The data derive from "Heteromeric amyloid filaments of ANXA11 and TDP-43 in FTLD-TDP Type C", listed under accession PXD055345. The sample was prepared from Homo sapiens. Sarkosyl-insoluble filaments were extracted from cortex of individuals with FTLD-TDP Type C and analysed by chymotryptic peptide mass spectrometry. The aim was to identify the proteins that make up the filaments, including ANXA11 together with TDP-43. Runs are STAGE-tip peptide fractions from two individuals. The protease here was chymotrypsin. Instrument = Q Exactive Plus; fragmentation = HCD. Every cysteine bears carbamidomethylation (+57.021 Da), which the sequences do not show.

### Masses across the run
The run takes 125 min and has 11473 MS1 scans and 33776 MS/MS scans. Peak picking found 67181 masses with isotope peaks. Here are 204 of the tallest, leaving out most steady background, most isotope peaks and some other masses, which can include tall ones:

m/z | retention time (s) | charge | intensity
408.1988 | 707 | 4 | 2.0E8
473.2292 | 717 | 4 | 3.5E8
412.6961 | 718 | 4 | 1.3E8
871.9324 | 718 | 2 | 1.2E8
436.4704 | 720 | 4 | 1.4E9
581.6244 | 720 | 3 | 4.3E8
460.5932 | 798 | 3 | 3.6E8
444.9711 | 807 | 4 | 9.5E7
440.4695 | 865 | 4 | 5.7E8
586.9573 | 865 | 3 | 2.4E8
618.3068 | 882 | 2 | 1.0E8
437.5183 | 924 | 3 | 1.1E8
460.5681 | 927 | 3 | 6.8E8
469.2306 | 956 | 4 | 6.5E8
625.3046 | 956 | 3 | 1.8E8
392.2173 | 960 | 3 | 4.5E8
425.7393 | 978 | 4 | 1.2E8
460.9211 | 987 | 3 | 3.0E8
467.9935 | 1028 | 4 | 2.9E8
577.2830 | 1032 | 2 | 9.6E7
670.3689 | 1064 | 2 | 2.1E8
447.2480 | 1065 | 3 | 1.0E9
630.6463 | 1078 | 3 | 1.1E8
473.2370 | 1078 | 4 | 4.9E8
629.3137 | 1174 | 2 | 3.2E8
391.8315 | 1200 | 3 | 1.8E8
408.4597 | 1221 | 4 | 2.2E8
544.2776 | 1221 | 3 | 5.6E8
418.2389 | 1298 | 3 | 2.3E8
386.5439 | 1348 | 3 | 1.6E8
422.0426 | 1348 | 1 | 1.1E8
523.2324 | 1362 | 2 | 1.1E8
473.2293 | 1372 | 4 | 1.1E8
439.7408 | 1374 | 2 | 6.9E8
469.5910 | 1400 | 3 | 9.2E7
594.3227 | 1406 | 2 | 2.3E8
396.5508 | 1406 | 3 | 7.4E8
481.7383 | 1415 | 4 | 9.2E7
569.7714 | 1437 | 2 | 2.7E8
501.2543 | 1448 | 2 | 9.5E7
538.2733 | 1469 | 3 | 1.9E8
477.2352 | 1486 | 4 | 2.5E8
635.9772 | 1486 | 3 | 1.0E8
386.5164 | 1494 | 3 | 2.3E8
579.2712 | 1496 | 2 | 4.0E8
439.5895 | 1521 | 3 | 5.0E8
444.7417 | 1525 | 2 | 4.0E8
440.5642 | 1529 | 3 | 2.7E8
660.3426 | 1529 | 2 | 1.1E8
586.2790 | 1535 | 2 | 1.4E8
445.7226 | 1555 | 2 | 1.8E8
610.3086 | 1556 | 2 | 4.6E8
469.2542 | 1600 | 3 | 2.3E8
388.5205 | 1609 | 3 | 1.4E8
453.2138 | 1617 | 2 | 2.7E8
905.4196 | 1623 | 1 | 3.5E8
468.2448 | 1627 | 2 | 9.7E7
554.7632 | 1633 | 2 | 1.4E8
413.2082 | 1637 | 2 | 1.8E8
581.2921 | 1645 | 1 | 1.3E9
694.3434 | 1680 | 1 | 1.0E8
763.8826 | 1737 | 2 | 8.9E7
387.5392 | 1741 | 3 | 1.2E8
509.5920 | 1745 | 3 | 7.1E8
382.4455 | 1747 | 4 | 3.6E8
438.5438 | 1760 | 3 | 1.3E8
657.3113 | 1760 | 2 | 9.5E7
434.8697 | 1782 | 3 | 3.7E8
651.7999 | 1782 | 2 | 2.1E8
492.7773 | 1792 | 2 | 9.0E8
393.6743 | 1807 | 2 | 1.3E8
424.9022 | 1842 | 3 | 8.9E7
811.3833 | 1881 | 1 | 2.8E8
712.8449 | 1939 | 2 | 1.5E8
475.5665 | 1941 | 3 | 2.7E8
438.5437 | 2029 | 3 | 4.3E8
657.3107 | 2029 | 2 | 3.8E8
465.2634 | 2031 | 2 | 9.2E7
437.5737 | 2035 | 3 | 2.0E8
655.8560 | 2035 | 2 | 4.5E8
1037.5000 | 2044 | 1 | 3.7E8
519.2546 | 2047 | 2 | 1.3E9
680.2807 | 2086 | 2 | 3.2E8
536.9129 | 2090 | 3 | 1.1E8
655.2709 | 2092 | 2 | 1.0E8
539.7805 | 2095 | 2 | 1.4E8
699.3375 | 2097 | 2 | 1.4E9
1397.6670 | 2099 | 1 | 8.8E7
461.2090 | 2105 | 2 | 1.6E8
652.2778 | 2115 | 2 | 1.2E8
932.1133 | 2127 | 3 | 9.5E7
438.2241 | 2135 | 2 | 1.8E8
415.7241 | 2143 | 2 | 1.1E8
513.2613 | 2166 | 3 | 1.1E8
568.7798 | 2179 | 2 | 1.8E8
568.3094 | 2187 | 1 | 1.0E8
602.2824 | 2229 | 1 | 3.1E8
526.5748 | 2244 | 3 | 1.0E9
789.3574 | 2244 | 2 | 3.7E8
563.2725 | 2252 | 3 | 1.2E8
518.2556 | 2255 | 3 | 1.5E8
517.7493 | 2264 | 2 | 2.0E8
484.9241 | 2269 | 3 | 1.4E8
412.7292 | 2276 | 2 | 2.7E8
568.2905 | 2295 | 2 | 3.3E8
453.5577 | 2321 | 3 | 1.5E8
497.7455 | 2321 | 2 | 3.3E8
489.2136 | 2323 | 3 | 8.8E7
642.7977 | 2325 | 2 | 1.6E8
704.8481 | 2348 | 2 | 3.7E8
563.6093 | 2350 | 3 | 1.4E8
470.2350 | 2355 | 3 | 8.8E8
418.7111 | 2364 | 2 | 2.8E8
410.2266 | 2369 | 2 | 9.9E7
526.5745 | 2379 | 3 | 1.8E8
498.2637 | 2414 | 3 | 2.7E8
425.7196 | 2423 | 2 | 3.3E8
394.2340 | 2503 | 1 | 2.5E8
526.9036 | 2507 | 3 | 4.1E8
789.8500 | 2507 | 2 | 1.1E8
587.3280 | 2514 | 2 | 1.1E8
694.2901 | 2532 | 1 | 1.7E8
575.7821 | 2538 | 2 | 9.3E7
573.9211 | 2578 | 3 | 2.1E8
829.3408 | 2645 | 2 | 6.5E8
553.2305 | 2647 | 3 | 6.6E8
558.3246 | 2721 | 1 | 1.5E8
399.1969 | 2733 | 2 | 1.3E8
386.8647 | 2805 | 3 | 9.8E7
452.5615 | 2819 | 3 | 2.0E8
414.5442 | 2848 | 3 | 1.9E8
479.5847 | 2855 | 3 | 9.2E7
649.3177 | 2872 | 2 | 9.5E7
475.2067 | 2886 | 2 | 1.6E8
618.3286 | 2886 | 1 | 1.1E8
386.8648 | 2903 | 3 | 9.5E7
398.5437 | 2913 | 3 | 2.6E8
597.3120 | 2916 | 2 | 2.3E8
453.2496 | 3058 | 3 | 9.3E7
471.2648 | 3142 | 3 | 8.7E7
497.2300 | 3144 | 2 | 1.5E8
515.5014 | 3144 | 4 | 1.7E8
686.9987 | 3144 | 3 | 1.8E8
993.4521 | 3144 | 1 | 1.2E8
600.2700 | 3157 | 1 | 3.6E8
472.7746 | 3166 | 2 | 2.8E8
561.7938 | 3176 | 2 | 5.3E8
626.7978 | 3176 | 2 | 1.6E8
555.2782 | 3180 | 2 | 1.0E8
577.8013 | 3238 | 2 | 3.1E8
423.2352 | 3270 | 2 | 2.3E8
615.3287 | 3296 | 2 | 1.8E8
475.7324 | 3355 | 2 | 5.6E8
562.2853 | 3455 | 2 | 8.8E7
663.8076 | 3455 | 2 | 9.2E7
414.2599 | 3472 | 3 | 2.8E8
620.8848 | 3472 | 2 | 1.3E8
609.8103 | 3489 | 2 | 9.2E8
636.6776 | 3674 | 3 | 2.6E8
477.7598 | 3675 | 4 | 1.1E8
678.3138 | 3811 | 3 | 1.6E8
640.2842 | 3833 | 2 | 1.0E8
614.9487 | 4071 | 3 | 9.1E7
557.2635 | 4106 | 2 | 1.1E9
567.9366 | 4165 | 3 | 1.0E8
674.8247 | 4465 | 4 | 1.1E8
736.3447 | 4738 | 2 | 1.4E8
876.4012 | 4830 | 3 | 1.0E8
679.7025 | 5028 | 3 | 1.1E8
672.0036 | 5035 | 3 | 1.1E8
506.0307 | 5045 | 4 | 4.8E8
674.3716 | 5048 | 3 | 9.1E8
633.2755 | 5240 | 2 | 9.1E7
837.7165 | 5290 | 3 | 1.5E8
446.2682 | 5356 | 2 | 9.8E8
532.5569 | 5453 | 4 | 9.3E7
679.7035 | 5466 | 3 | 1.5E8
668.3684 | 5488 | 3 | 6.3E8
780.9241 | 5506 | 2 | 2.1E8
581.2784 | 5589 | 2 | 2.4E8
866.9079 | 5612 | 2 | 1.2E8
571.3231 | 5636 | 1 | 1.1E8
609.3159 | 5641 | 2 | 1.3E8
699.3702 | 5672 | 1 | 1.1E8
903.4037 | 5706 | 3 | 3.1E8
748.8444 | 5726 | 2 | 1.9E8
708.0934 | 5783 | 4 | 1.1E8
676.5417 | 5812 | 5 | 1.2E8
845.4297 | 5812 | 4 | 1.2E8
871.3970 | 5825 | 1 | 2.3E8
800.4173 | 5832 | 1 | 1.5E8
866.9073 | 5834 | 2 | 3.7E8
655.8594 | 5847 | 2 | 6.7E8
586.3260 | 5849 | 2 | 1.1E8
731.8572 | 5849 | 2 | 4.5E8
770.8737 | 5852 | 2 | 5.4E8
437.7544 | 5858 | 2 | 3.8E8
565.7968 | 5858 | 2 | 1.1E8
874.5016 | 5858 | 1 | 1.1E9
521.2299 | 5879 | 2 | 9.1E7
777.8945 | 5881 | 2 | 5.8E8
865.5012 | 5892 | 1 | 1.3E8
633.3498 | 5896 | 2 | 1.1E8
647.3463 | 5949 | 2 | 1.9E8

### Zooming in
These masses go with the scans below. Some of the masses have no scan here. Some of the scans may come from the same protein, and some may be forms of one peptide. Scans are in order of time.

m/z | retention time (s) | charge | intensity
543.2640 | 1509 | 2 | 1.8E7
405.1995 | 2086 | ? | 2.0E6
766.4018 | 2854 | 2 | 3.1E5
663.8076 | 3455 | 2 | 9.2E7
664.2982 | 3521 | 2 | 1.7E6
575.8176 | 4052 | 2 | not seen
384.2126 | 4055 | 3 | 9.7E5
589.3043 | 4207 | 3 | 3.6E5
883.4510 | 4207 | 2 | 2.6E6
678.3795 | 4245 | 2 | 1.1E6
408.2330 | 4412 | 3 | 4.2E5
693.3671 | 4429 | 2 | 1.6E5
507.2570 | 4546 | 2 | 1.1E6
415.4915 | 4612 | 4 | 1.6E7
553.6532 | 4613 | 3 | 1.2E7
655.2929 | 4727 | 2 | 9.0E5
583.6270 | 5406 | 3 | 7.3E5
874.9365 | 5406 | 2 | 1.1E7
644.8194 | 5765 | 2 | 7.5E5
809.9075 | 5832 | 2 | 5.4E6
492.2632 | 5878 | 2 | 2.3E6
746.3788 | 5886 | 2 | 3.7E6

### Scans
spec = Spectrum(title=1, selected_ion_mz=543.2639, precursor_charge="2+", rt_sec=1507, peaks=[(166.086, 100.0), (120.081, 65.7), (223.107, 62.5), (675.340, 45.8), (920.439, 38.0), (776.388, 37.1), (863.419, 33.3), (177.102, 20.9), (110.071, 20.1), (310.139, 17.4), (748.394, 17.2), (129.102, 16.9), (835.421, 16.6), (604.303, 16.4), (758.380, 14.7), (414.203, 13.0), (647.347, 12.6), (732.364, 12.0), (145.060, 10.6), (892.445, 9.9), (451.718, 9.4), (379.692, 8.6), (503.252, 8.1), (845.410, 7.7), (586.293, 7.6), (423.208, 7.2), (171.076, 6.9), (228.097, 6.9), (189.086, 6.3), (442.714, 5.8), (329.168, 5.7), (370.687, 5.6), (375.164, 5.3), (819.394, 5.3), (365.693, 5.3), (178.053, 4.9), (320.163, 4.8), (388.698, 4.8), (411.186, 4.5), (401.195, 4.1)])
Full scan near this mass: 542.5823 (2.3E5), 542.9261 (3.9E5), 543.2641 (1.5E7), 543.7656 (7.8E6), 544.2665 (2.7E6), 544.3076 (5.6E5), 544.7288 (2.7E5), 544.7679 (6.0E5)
First choice: SRATSTATSGF, 99%
Source protein: Peroxisomal multifunctional enzyme type 2 (HSD17B4, P51659)
Peak identities: 120.081 [Imm-F], 145.060 [int. SG], 166.086 [y1], 171.076 [int. TS-H2O], 189.086 [int. TS], 223.107 [y2], 310.139 [y3], 329.168 [b7-H2O(2+)], 379.692 [b8-H2O(2+)], 388.698 [b8(2+)], 411.186 [y4], 423.208 [b9-H2O(2+)], 451.718 [b10-H2O(2+)], 503.252 [b5], 586.293 [b6-H2O], 604.303 [b6], 647.347 [a7], 675.340 [b7], 748.394 [a8], 758.380 [b8-H2O], 776.388 [b8], 835.421 [a9], 845.410 [b9-H2O], 863.419 [b9], 892.445 [a10], 920.439 [b10]

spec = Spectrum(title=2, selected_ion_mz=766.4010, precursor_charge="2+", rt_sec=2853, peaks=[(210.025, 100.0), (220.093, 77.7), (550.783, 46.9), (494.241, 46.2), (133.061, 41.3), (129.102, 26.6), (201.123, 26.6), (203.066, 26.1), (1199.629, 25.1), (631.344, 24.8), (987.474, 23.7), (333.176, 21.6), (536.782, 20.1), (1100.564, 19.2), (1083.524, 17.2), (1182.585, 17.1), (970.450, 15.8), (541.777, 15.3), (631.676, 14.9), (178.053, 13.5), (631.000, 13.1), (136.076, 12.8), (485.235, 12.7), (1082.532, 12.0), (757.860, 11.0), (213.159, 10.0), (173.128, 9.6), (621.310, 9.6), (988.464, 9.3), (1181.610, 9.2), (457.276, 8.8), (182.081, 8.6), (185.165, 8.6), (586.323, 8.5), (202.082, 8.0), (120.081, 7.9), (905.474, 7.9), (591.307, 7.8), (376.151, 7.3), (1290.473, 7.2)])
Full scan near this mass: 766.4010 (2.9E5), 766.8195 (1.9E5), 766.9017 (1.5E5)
First choice: QTKVQETGDIVISN, 90%
Source protein: Peroxisomal multifunctional enzyme type 2 (HSD17B4, P51659)
Peak identities: 133.061 [y1], 173.128 [int. IS-CO], 185.165 [int. IV-CO], 201.123 [int. IS], 202.082 [y2-H2O], 203.066 [y2-NH3], 213.159 [int. IV], 220.093 [y2], 333.176 [y3], 457.276 [b4], 485.235 [b9-H2O(2+)], 494.241 [b9(2+)], 541.777 [b10-H2O(2+)], 550.783 [b10(2+)], 591.307 [b11-H2O(2+)], 970.450 [b9-NH3], 987.474 [b9], 1083.524 [b10-NH3], 1100.564 [b10], 1181.610 [b11-H2O], 1199.629 [b11]

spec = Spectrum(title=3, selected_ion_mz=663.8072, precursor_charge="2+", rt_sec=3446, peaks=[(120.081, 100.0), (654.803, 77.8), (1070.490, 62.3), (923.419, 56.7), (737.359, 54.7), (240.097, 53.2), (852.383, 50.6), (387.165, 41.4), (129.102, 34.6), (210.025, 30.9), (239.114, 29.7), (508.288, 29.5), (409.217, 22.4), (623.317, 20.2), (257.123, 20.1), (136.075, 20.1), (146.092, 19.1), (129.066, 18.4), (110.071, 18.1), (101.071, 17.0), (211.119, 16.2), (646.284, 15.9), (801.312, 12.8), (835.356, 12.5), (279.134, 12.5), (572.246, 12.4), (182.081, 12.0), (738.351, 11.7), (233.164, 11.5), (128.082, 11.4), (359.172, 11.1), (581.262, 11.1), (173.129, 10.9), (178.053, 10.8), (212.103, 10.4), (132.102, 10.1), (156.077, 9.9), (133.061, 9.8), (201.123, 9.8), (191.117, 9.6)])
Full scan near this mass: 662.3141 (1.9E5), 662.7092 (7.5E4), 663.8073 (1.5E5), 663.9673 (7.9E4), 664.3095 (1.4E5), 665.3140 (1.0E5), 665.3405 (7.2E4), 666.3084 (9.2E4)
First choice: QQFADNDVSRF, 99%
Source protein: Peroxisomal multifunctional enzyme type 2 (HSD17B4, P51659)
Peak identities: 101.071 [a1], 120.081 [Imm-F], 239.114 [b2-H2O], 240.097 [b2-NH3], 257.123 [b2], 387.165 [b3-NH3], 409.217 [y3], 508.288 [y4], 572.246 [b5-H2O], 581.262 [b10(2+)], 623.317 [y5], 654.803 [prec-H2O(2+)], 737.359 [y6], 801.312 [b7-H2O], 835.356 [y7-NH3], 852.383 [y7], 923.419 [y8], 1070.490 [y9]

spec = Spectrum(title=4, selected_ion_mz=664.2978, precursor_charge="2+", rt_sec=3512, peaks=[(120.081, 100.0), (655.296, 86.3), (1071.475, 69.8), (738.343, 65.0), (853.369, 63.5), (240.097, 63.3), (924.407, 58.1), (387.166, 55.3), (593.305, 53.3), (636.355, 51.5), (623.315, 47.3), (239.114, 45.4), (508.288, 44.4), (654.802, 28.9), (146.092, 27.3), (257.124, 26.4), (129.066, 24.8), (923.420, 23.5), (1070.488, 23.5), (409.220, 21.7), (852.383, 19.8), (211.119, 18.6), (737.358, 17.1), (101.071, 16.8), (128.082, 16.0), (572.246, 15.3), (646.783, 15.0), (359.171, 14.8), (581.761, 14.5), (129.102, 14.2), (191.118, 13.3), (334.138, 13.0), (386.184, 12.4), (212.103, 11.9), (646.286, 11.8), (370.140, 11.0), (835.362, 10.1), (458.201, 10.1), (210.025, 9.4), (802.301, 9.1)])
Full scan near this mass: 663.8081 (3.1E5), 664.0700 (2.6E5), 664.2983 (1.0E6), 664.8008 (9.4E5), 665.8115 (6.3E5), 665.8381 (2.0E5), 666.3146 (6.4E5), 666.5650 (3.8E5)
Against scan 3, the neutral mass is about 0.98 Da heavier. The peaks in common include that scan's b2, y3, y4 and y5. Moved by the same mass, divided by the ion's charge: scan 3's b10(2+) to 581.761, y6 to 738.343, y7 to 853.369, y8 to 924.407, y9 to 1071.475.
First choice: QQFADN[Deamidated]DVSRF, 99%
Source protein: Peroxisomal multifunctional enzyme type 2 (HSD17B4, P51659)
Peak identities: 101.071 [a1], 120.081 [Imm-F], 239.114 [b2-H2O], 240.097 [b2-NH3], 257.124 [b2], 334.138 [int. FAD], 386.184 [b3-H2O], 387.166 [b3-NH3], 409.220 [y3], 458.201 [b4-NH3], 508.288 [y4], 572.246 [b5-H2O], 581.761 [b10(2+)], 623.315 [y5], 655.296 [prec-H2O(2+)], 738.343 [y6], 802.301 [b7-H2O], 835.362 [y7-H2O], 853.369 [y7], 924.407 [y8], 1071.475 [y9]

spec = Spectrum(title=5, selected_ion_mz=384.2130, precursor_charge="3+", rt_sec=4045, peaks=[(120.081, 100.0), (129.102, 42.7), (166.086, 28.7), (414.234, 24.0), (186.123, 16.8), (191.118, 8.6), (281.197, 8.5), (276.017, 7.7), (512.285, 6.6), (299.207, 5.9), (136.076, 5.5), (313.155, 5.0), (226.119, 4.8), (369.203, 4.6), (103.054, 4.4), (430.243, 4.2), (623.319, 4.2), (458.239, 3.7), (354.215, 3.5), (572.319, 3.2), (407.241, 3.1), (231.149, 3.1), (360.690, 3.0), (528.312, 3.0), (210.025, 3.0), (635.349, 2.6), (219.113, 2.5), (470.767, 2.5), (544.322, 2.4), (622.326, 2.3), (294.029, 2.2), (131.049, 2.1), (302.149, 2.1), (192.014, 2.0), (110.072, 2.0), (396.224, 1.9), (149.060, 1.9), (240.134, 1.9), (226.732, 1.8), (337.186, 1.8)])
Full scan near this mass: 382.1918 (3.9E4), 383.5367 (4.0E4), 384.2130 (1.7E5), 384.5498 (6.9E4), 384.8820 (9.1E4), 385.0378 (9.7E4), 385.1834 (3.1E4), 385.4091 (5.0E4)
First choice: GKLDPQKAFF, 99%
Source protein: Peroxisomal multifunctional enzyme type 2 (HSD17B4, P51659)
Peak identities: 120.081 [Imm-F], 166.086 [y1], 186.123 [b2], 191.118 [int. AF-CO], 219.113 [int. AF], 226.119 [int. PQ], 281.197 [b3-H2O], 299.207 [b3], 313.155 [y2], 354.215 [int. PQK], 360.690 [y6-NH3(2+)], 369.203 [y6(2+)], 396.224 [b4-H2O], 414.234 [b4], 512.285 [y4], 572.319 [int. PQKAF], 623.319 [y5-NH3]

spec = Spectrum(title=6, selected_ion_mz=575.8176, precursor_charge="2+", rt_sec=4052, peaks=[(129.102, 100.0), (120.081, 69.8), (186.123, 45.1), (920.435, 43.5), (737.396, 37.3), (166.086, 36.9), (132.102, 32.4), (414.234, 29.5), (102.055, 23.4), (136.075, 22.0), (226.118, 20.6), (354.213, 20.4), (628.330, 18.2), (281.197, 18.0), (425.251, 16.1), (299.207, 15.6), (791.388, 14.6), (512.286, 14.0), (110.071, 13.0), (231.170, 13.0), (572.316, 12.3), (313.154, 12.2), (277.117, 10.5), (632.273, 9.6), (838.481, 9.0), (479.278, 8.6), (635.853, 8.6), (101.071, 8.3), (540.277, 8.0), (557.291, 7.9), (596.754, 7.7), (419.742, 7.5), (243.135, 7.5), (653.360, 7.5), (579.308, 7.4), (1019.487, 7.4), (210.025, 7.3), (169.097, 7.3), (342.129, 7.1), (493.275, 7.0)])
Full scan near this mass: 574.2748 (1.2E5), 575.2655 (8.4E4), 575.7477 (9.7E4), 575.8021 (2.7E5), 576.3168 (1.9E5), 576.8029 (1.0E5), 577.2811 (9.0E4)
Same neutral mass as scan 5, at another charge and at about the same time. Shared peaks include that scan's b2, b3, b4, y1, y2 and y4.
First choice: GKLDPQKAFF, 99%
Source protein: Peroxisomal multifunctional enzyme type 2 (HSD17B4, P51659)
Peak identities: 101.071 [Imm-Q], 120.081 [Imm-F], 166.086 [y1], 169.097 [b2-NH3], 186.123 [b2], 226.118 [int. PQ], 281.197 [b3-H2O], 299.207 [b3], 313.154 [y2], 354.213 [int. PQK], 414.234 [b4], 419.742 [b8(2+)], 425.251 [int. PQKA], 493.275 [b9(2+)], 512.286 [y4], 572.316 [int. PQKAF], 737.396 [y6], 838.481 [b8]

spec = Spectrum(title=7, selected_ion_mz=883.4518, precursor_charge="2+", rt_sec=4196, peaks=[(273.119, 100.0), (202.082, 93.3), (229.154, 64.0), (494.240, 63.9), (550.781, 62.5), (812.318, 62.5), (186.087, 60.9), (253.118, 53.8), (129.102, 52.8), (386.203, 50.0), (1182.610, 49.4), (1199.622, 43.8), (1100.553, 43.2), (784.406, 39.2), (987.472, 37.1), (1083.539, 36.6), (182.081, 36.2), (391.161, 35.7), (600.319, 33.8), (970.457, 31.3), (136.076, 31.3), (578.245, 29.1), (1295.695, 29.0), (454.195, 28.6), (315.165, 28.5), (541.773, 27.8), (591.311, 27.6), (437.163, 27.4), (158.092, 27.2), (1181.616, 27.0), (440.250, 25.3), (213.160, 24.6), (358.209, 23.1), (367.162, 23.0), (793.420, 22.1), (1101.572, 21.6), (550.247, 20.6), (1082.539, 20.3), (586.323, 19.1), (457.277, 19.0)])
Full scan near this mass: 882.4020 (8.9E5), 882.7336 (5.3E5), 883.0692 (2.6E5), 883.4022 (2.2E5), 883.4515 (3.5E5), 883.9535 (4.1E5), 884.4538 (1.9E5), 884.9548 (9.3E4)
Relative to scan 2, the neutral mass is about 234.10 Da heavier. Recurring here: that scan's b4, b9, b9(2+), b10, b10(2+) and b11. Shifted by that mass: scan 2's y1 to 367.162 (y3 here), y2 to 454.195 (y4 here).
First choice: QTKVQETGDIVISNAY, 99%
Source protein: Peroxisomal multifunctional enzyme type 2 (HSD17B4, P51659)
Peak identities: 136.076 [Imm-Y], 158.092 [int. NA-CO], 182.081 [y1], 186.087 [int. NA], 202.082 [int. SN], 213.160 [int. IV], 253.118 [y2], 273.119 [int. SNA], 315.165 [int. ISN], 358.209 [b3], 367.162 [y3], 386.203 [int. ISNA], 437.163 [y4-NH3], 440.250 [b4-NH3], 454.195 [y4], 457.277 [b4], 494.240 [b9(2+)], 541.773 [b10-H2O(2+)], 550.247 [y5-NH3], 550.781 [b10(2+)], 591.311 [b11-H2O(2+)], 600.319 [b11(2+)], 784.406 [b15-NH3(2+)], 970.457 [b9-NH3], 987.472 [b9], 1082.539 [b10-H2O], 1083.539 [b10-NH3], 1100.553 [b10], 1181.616 [b11-H2O], 1182.610 [b11-NH3], 1199.622 [b11], 1295.695 [b12-NH3]

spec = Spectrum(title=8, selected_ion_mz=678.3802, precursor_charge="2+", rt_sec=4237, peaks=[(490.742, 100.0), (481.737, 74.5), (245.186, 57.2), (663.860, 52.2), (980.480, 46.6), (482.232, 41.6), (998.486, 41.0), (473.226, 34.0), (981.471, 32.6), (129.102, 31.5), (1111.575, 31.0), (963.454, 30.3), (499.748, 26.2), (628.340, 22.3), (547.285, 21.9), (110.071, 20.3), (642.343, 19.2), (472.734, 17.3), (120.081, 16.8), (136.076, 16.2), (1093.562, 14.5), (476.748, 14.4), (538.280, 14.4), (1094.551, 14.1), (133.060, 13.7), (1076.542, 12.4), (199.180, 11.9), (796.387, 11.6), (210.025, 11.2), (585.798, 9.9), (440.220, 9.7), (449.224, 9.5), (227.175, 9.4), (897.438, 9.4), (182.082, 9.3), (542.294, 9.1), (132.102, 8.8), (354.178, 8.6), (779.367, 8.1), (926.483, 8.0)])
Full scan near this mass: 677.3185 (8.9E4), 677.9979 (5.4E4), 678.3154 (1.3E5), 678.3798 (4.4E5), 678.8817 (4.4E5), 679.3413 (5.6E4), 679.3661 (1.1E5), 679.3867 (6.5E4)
First choice: QGPAKGAADTTIIL, 90%
Source protein: Peroxisomal multifunctional enzyme type 2 (HSD17B4, P51659)
Peak identities: 132.102 [y1], 227.175 [y2-H2O], 245.186 [y2], 354.178 [b4], 440.220 [b10-H2O(2+)], 449.224 [b10(2+)], 490.742 [b11-H2O(2+)], 499.748 [b11(2+)], 547.285 [b12-H2O(2+)], 779.367 [b9-NH3], 796.387 [b9], 897.438 [b10], 980.480 [b11-H2O], 981.471 [b11-NH3], 998.486 [b11], 1093.562 [b12-H2O], 1094.551 [b12-NH3], 1111.575 [b12]

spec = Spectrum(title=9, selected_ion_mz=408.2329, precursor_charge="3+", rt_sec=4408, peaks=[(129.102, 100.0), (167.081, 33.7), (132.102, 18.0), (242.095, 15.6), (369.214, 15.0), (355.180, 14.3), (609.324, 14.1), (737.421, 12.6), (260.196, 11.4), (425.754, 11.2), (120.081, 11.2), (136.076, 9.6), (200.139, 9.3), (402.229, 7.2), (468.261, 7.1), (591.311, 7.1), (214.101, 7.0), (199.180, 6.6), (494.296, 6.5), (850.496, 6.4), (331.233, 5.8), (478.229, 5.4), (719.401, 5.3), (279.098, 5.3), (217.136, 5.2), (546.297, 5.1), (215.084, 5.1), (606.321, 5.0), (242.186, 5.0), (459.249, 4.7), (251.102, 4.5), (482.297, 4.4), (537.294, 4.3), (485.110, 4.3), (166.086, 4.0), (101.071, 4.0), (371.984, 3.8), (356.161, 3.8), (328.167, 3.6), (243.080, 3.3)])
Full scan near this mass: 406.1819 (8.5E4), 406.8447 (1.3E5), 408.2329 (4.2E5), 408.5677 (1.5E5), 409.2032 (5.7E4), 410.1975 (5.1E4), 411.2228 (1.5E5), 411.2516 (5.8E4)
First choice: QMILKDYAKL, 99%
Source protein: Peroxisomal multifunctional enzyme type 2 (HSD17B4, P51659)
Peak identities: 101.071 [a1], 132.102 [y1], 136.076 [Imm-Y], 200.139 [int. AK], 242.095 [b2-H2O], 242.186 [y2-H2O], 243.080 [b2-NH3], 251.102 [int. DY-CO], 260.196 [y2], 279.098 [int. DY], 331.233 [y3], 355.180 [b3-H2O], 356.161 [b3-NH3], 369.214 [y6(2+)], 402.229 [prec-H2O(3+)], 425.754 [y7(2+)], 468.261 [b4-H2O], 478.229 [int. KDYA], 482.297 [y8(2+)], 494.296 [y4], 537.294 [b9-H2O(2+)], 546.297 [b9(2+)], 591.311 [y5-H2O], 609.324 [y5], 719.401 [y6-H2O], 737.421 [y6], 850.496 [y7]

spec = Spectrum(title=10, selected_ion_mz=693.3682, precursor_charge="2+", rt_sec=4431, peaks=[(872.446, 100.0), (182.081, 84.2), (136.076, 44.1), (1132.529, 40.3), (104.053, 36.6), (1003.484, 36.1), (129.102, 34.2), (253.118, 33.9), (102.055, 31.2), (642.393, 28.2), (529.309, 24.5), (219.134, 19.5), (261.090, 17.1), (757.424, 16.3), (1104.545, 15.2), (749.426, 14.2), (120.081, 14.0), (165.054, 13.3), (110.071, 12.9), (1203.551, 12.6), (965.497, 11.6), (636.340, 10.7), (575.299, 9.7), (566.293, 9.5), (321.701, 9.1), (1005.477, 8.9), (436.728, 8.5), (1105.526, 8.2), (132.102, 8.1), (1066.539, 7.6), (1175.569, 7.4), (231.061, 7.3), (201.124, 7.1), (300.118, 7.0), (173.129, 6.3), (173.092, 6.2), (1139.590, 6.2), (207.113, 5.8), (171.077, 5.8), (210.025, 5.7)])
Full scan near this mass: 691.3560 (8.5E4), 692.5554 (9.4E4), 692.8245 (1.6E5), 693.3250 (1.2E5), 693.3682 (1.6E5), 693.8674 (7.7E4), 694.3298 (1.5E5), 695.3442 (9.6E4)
First choice: RPPDAVLTDTTSL, 90%
Source protein: Peroxisomal multifunctional enzyme type 2 (HSD17B4, P51659)
Peak identities: 132.102 [y1], 201.124 [y2-H2O], 219.134 [y2], 575.299 [b11-H2O(2+)], 636.340 [b6], 749.426 [b7], 965.497 [b9], 1066.539 [b10]

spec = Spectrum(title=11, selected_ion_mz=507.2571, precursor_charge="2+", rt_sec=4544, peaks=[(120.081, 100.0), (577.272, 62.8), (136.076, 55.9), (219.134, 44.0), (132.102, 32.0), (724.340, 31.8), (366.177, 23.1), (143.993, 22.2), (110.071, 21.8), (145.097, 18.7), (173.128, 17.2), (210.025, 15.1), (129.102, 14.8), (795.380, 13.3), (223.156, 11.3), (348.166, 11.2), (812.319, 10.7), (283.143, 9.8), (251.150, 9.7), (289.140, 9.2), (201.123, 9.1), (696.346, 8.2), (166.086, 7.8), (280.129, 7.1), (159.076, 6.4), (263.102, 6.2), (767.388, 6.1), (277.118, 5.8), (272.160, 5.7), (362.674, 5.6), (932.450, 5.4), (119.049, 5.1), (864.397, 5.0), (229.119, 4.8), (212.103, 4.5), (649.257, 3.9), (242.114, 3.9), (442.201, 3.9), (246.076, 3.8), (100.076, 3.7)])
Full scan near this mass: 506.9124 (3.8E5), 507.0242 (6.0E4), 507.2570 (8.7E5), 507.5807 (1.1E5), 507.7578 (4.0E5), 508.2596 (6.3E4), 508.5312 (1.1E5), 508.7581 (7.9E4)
First choice: HIDPNFASL, 99%
Source protein: Peroxisomal multifunctional enzyme type 2 (HSD17B4, P51659)
Peak identities: 110.071 [Imm-H], 120.081 [Imm-F], 132.102 [y1], 159.076 [int. AS], 201.123 [y2-H2O], 212.103 [int. PN], 219.134 [y2], 223.156 [a2], 229.119 [int. ID], 251.150 [b2], 272.160 [y3-H2O], 289.140 [b5(2+)], 348.166 [b3-H2O], 362.674 [b6(2+)], 366.177 [b3], 577.272 [b5], 696.346 [a6], 724.340 [b6], 767.388 [a7], 795.380 [b7], 864.397 [b8-H2O]

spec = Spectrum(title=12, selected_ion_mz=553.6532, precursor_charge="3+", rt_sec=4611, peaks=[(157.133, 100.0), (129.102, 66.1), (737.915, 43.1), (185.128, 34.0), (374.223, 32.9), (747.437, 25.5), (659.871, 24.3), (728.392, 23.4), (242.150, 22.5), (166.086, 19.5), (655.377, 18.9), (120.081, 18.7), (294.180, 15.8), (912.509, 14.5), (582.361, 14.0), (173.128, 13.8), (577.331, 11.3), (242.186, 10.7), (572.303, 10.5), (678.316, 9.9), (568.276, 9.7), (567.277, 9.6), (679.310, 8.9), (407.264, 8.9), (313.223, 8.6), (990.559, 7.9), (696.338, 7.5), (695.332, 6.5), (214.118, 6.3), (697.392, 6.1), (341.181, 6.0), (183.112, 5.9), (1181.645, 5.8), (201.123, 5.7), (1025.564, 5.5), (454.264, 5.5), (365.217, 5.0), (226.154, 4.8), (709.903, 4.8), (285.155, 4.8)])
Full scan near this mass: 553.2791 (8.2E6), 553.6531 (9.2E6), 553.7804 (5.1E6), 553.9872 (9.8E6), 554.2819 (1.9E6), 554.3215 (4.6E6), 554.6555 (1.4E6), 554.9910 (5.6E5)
First choice: ALGVGASIKDPKDLKF, 99%
Source protein: Peroxisomal multifunctional enzyme type 2 (HSD17B4, P51659)
Peak identities: 120.081 [Imm-F], 157.133 [a2], 166.086 [y1], 173.128 [int. SI-CO], 183.112 [int. SI-H2O], 185.128 [b2], 201.123 [int. SI], 214.118 [int. GVG], 226.154 [int. PK], 242.150 [b3], 242.186 [int. IK], 285.155 [int. GVGA], 294.180 [y2], 341.181 [int. KDP], 365.217 [y6-H2O(2+)], 374.223 [y6(2+)], 407.264 [y3], 454.264 [int. IKDP], 582.361 [int. PKDLK], 659.871 [y12(2+)], 737.915 [y14(2+)], 747.437 [y6], 912.509 [b10], 990.559 [y8]

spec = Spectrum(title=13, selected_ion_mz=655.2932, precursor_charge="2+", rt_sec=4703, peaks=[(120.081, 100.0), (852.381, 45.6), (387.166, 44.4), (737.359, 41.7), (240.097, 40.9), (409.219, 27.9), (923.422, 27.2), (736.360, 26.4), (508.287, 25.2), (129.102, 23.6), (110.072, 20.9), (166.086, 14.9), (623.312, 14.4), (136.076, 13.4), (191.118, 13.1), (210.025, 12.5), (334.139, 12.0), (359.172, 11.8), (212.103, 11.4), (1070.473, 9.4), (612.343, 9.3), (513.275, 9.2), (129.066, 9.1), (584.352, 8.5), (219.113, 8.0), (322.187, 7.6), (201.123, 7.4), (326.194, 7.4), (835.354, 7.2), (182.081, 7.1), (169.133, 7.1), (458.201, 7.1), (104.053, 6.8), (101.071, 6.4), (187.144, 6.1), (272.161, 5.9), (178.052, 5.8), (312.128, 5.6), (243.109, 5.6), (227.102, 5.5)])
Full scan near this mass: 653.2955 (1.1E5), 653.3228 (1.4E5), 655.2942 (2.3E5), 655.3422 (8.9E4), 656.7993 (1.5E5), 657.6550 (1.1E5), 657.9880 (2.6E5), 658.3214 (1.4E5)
Compared with scan 3, this peptide measures about 17.03 Da lighter. The peaks in common include scan 3's y3, y4, y5, y6, y7 and y8. Shifted by that mass: that scan's b2 to 240.097.
First choice: [Gln->pyro-Glu]-QQFADNDVSRF, 99%
Source protein: Peroxisomal multifunctional enzyme type 2 (HSD17B4, P51659)
Peak identities: 101.071 [Imm-Q], 120.081 [Imm-F], 166.086 [y1], 191.118 [int. FA-CO], 212.103 [a2], 219.113 [int. FA], 240.097 [b2], 322.187 [y2], 334.139 [int. FAD], 359.172 [a3], 387.166 [b3], 409.219 [y3], 458.201 [b4], 508.287 [y4], 623.312 [y5], 737.359 [y6], 835.354 [y7-NH3], 852.381 [y7], 923.422 [y8]

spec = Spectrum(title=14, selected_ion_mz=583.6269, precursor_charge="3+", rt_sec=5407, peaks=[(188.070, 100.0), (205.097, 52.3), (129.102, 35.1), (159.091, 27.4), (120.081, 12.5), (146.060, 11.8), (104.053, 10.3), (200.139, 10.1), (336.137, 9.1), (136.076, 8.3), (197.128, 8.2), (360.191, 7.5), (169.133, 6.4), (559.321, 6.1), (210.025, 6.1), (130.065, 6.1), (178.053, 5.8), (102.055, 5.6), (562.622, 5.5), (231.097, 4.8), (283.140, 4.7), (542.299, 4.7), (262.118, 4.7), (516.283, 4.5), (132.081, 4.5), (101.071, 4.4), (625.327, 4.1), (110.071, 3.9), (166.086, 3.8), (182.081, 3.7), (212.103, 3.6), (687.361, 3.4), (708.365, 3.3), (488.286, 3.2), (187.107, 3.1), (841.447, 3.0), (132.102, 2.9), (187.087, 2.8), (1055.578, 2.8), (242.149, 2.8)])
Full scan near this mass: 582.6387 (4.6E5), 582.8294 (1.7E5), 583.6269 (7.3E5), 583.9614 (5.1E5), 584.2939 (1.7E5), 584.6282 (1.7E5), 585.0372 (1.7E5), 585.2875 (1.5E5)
First choice: AKPVYPGQTLQTEMW, 90%
Source protein: Peroxisomal multifunctional enzyme type 2 (HSD17B4, P51659)
Peak identities: 101.071 [Imm-Q], 102.055 [Imm-E], 104.053 [Imm-M], 136.076 [Imm-Y], 159.091 [Imm-W], 187.087 [y1-H2O], 200.139 [b2], 205.097 [y1], 283.140 [int. PGQ], 336.137 [y2], 360.191 [int. PVY], 488.286 [int. KPVY], 542.299 [b5-NH3], 559.321 [b5], 625.327 [int. PGQTLQ], 841.447 [b8], 1055.578 [b10]

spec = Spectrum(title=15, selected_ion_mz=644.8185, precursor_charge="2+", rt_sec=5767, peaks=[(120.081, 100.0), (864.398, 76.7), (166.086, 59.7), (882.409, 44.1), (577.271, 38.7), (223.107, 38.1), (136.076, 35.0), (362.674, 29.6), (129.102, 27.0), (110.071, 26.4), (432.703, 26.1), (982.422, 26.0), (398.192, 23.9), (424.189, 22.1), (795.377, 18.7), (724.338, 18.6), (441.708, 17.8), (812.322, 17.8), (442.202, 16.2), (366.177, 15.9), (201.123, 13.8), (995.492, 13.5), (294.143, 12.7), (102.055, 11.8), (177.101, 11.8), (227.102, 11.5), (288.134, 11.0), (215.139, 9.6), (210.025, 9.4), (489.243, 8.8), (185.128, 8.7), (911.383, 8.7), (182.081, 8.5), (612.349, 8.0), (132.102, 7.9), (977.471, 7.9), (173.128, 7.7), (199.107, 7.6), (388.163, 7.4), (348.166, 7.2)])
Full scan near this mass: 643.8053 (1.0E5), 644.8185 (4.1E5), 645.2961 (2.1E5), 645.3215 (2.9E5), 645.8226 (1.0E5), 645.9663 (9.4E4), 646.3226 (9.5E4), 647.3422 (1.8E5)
Relative to scan 11, the neutral mass is about 275.12 Da heavier. Recurring here: that scan's b3, b5, b6, b6(2+) and b7.
First choice: HIDPNFASLAGF, 99%
Source protein: Peroxisomal multifunctional enzyme type 2 (HSD17B4, P51659)
Peak identities: 110.071 [Imm-H], 120.081 [Imm-F], 166.086 [y1], 173.128 [int. SL-CO], 185.128 [int. LA], 201.123 [int. SL], 223.107 [y2], 294.143 [y3], 348.166 [b3-H2O], 362.674 [b6(2+)], 366.177 [b3], 398.192 [b7(2+)], 432.703 [b8-H2O(2+)], 441.708 [b8(2+)], 489.243 [b9-H2O(2+)], 577.271 [b5], 724.338 [b6], 795.377 [b7], 864.398 [b8-H2O], 882.409 [b8], 995.492 [b9]

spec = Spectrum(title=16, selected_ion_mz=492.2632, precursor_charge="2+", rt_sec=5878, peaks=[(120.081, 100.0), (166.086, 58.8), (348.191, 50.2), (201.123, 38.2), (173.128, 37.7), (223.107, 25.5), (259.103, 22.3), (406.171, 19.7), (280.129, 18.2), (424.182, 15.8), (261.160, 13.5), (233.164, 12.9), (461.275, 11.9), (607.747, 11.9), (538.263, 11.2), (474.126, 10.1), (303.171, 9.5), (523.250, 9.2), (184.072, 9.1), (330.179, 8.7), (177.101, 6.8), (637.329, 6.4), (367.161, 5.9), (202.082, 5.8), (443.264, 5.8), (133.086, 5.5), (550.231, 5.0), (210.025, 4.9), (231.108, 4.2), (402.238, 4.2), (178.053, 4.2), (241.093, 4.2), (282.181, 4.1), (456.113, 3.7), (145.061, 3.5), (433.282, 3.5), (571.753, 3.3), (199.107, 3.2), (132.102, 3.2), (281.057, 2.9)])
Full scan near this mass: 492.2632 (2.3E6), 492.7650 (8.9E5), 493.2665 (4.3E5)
First choice: SLFLVGSGGF, 99%
Source protein: Peroxisomal multifunctional enzyme type 2 (HSD17B4, P51659)
Peak identities: 120.081 [Imm-F], 145.061 [int. GS], 166.086 [y1], 173.128 [a2], 184.072 [int. GSG-H2O], 201.123 [b2], 202.082 [int. GSG], 223.107 [y2], 233.164 [int. LF-CO], 259.103 [int. GSGG], 261.160 [int. LF], 280.129 [y3], 330.179 [b3-H2O], 348.191 [b3], 367.161 [y4], 406.171 [y5-H2O], 424.182 [y5], 433.282 [a4], 443.264 [b4-H2O], 461.275 [b4], 523.250 [y6]

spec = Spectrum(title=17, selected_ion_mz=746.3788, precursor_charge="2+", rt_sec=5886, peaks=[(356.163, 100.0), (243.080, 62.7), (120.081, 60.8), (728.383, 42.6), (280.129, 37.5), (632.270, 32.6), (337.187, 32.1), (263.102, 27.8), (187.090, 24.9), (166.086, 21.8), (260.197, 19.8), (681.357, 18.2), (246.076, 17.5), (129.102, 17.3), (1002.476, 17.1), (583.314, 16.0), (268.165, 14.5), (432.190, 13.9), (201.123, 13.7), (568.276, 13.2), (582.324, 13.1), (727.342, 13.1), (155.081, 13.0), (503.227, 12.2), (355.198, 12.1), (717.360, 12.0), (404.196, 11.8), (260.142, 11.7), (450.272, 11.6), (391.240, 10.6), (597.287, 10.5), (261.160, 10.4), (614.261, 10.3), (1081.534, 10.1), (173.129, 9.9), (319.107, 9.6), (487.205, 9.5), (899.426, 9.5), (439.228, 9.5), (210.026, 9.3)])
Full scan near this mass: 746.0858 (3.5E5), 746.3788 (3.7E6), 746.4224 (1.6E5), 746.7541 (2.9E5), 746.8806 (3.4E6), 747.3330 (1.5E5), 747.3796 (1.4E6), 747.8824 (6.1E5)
First choice: M[Oxidation]GGGLAEIPGLSINF, 99%
Source protein: Peroxisomal multifunctional enzyme type 2 (HSD17B4, P51659)
Peak identities: 120.081 [Imm-F], 166.086 [y1], 263.102 [y2-NH3], 268.165 [int. IPG], 280.129 [y2], 319.107 [b4], 355.198 [int. PGLS], 404.196 [a5], 432.190 [b5], 439.228 [b6-CH4SO], 503.227 [b6], 568.276 [b7-CH4SO], 582.324 [int. PGLSIN], 614.261 [b7-H2O], 632.270 [b7], 681.357 [b8-CH4SO], 727.342 [b8-H2O], 899.426 [b10], 1081.534 [b12-H2O]

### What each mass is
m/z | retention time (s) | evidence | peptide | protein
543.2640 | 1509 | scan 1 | SRATSTATSGF | HSD17B4
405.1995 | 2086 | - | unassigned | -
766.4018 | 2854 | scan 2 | QTKVQETGDIVISN | HSD17B4
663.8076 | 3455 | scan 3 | QQFADNDVSRF | HSD17B4
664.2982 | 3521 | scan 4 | QQFADN[Deamidated]DVSRF | HSD17B4
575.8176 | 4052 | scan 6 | GKLDPQKAFF | HSD17B4
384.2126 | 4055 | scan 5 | GKLDPQKAFF | HSD17B4
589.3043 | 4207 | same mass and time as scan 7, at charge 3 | QTKVQETGDIVISNAY | HSD17B4
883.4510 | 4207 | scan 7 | QTKVQETGDIVISNAY | HSD17B4
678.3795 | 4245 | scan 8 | QGPAKGAADTTIIL | HSD17B4
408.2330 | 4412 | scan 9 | QMILKDYAKL | HSD17B4
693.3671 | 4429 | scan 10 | RPPDAVLTDTTSL | HSD17B4
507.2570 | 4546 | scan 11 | HIDPNFASL | HSD17B4
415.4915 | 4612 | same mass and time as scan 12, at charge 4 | ALGVGASIKDPKDLKF | HSD17B4
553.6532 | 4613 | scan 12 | ALGVGASIKDPKDLKF | HSD17B4
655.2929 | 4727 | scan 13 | [Gln->pyro-Glu]-QQFADNDVSRF | HSD17B4
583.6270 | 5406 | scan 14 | AKPVYPGQTLQTEMW | HSD17B4
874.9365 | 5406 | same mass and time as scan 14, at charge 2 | AKPVYPGQTLQTEMW | HSD17B4
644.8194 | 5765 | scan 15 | HIDPNFASLAGF | HSD17B4
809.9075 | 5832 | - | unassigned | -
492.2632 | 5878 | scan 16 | SLFLVGSGGF | HSD17B4
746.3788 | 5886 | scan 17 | M[Oxidation]GGGLAEIPGLSINF | HSD17B4

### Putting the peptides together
- Scans 1, 2, 3, 4, 5, 6, 7, 8, 9, 10, 11, 12, 13, 14, 15, 16 and 17: 14 peptides of Peroxisomal multifunctional enzyme type 2 (HSD17B4, P51659). These scans cover residues 314-324, 348-363, 387-401, 460-469, 487-499, 515-526, 546-556, 564-578, 587-602, 677-690, 701-710 and 727-736 of its 736 residues.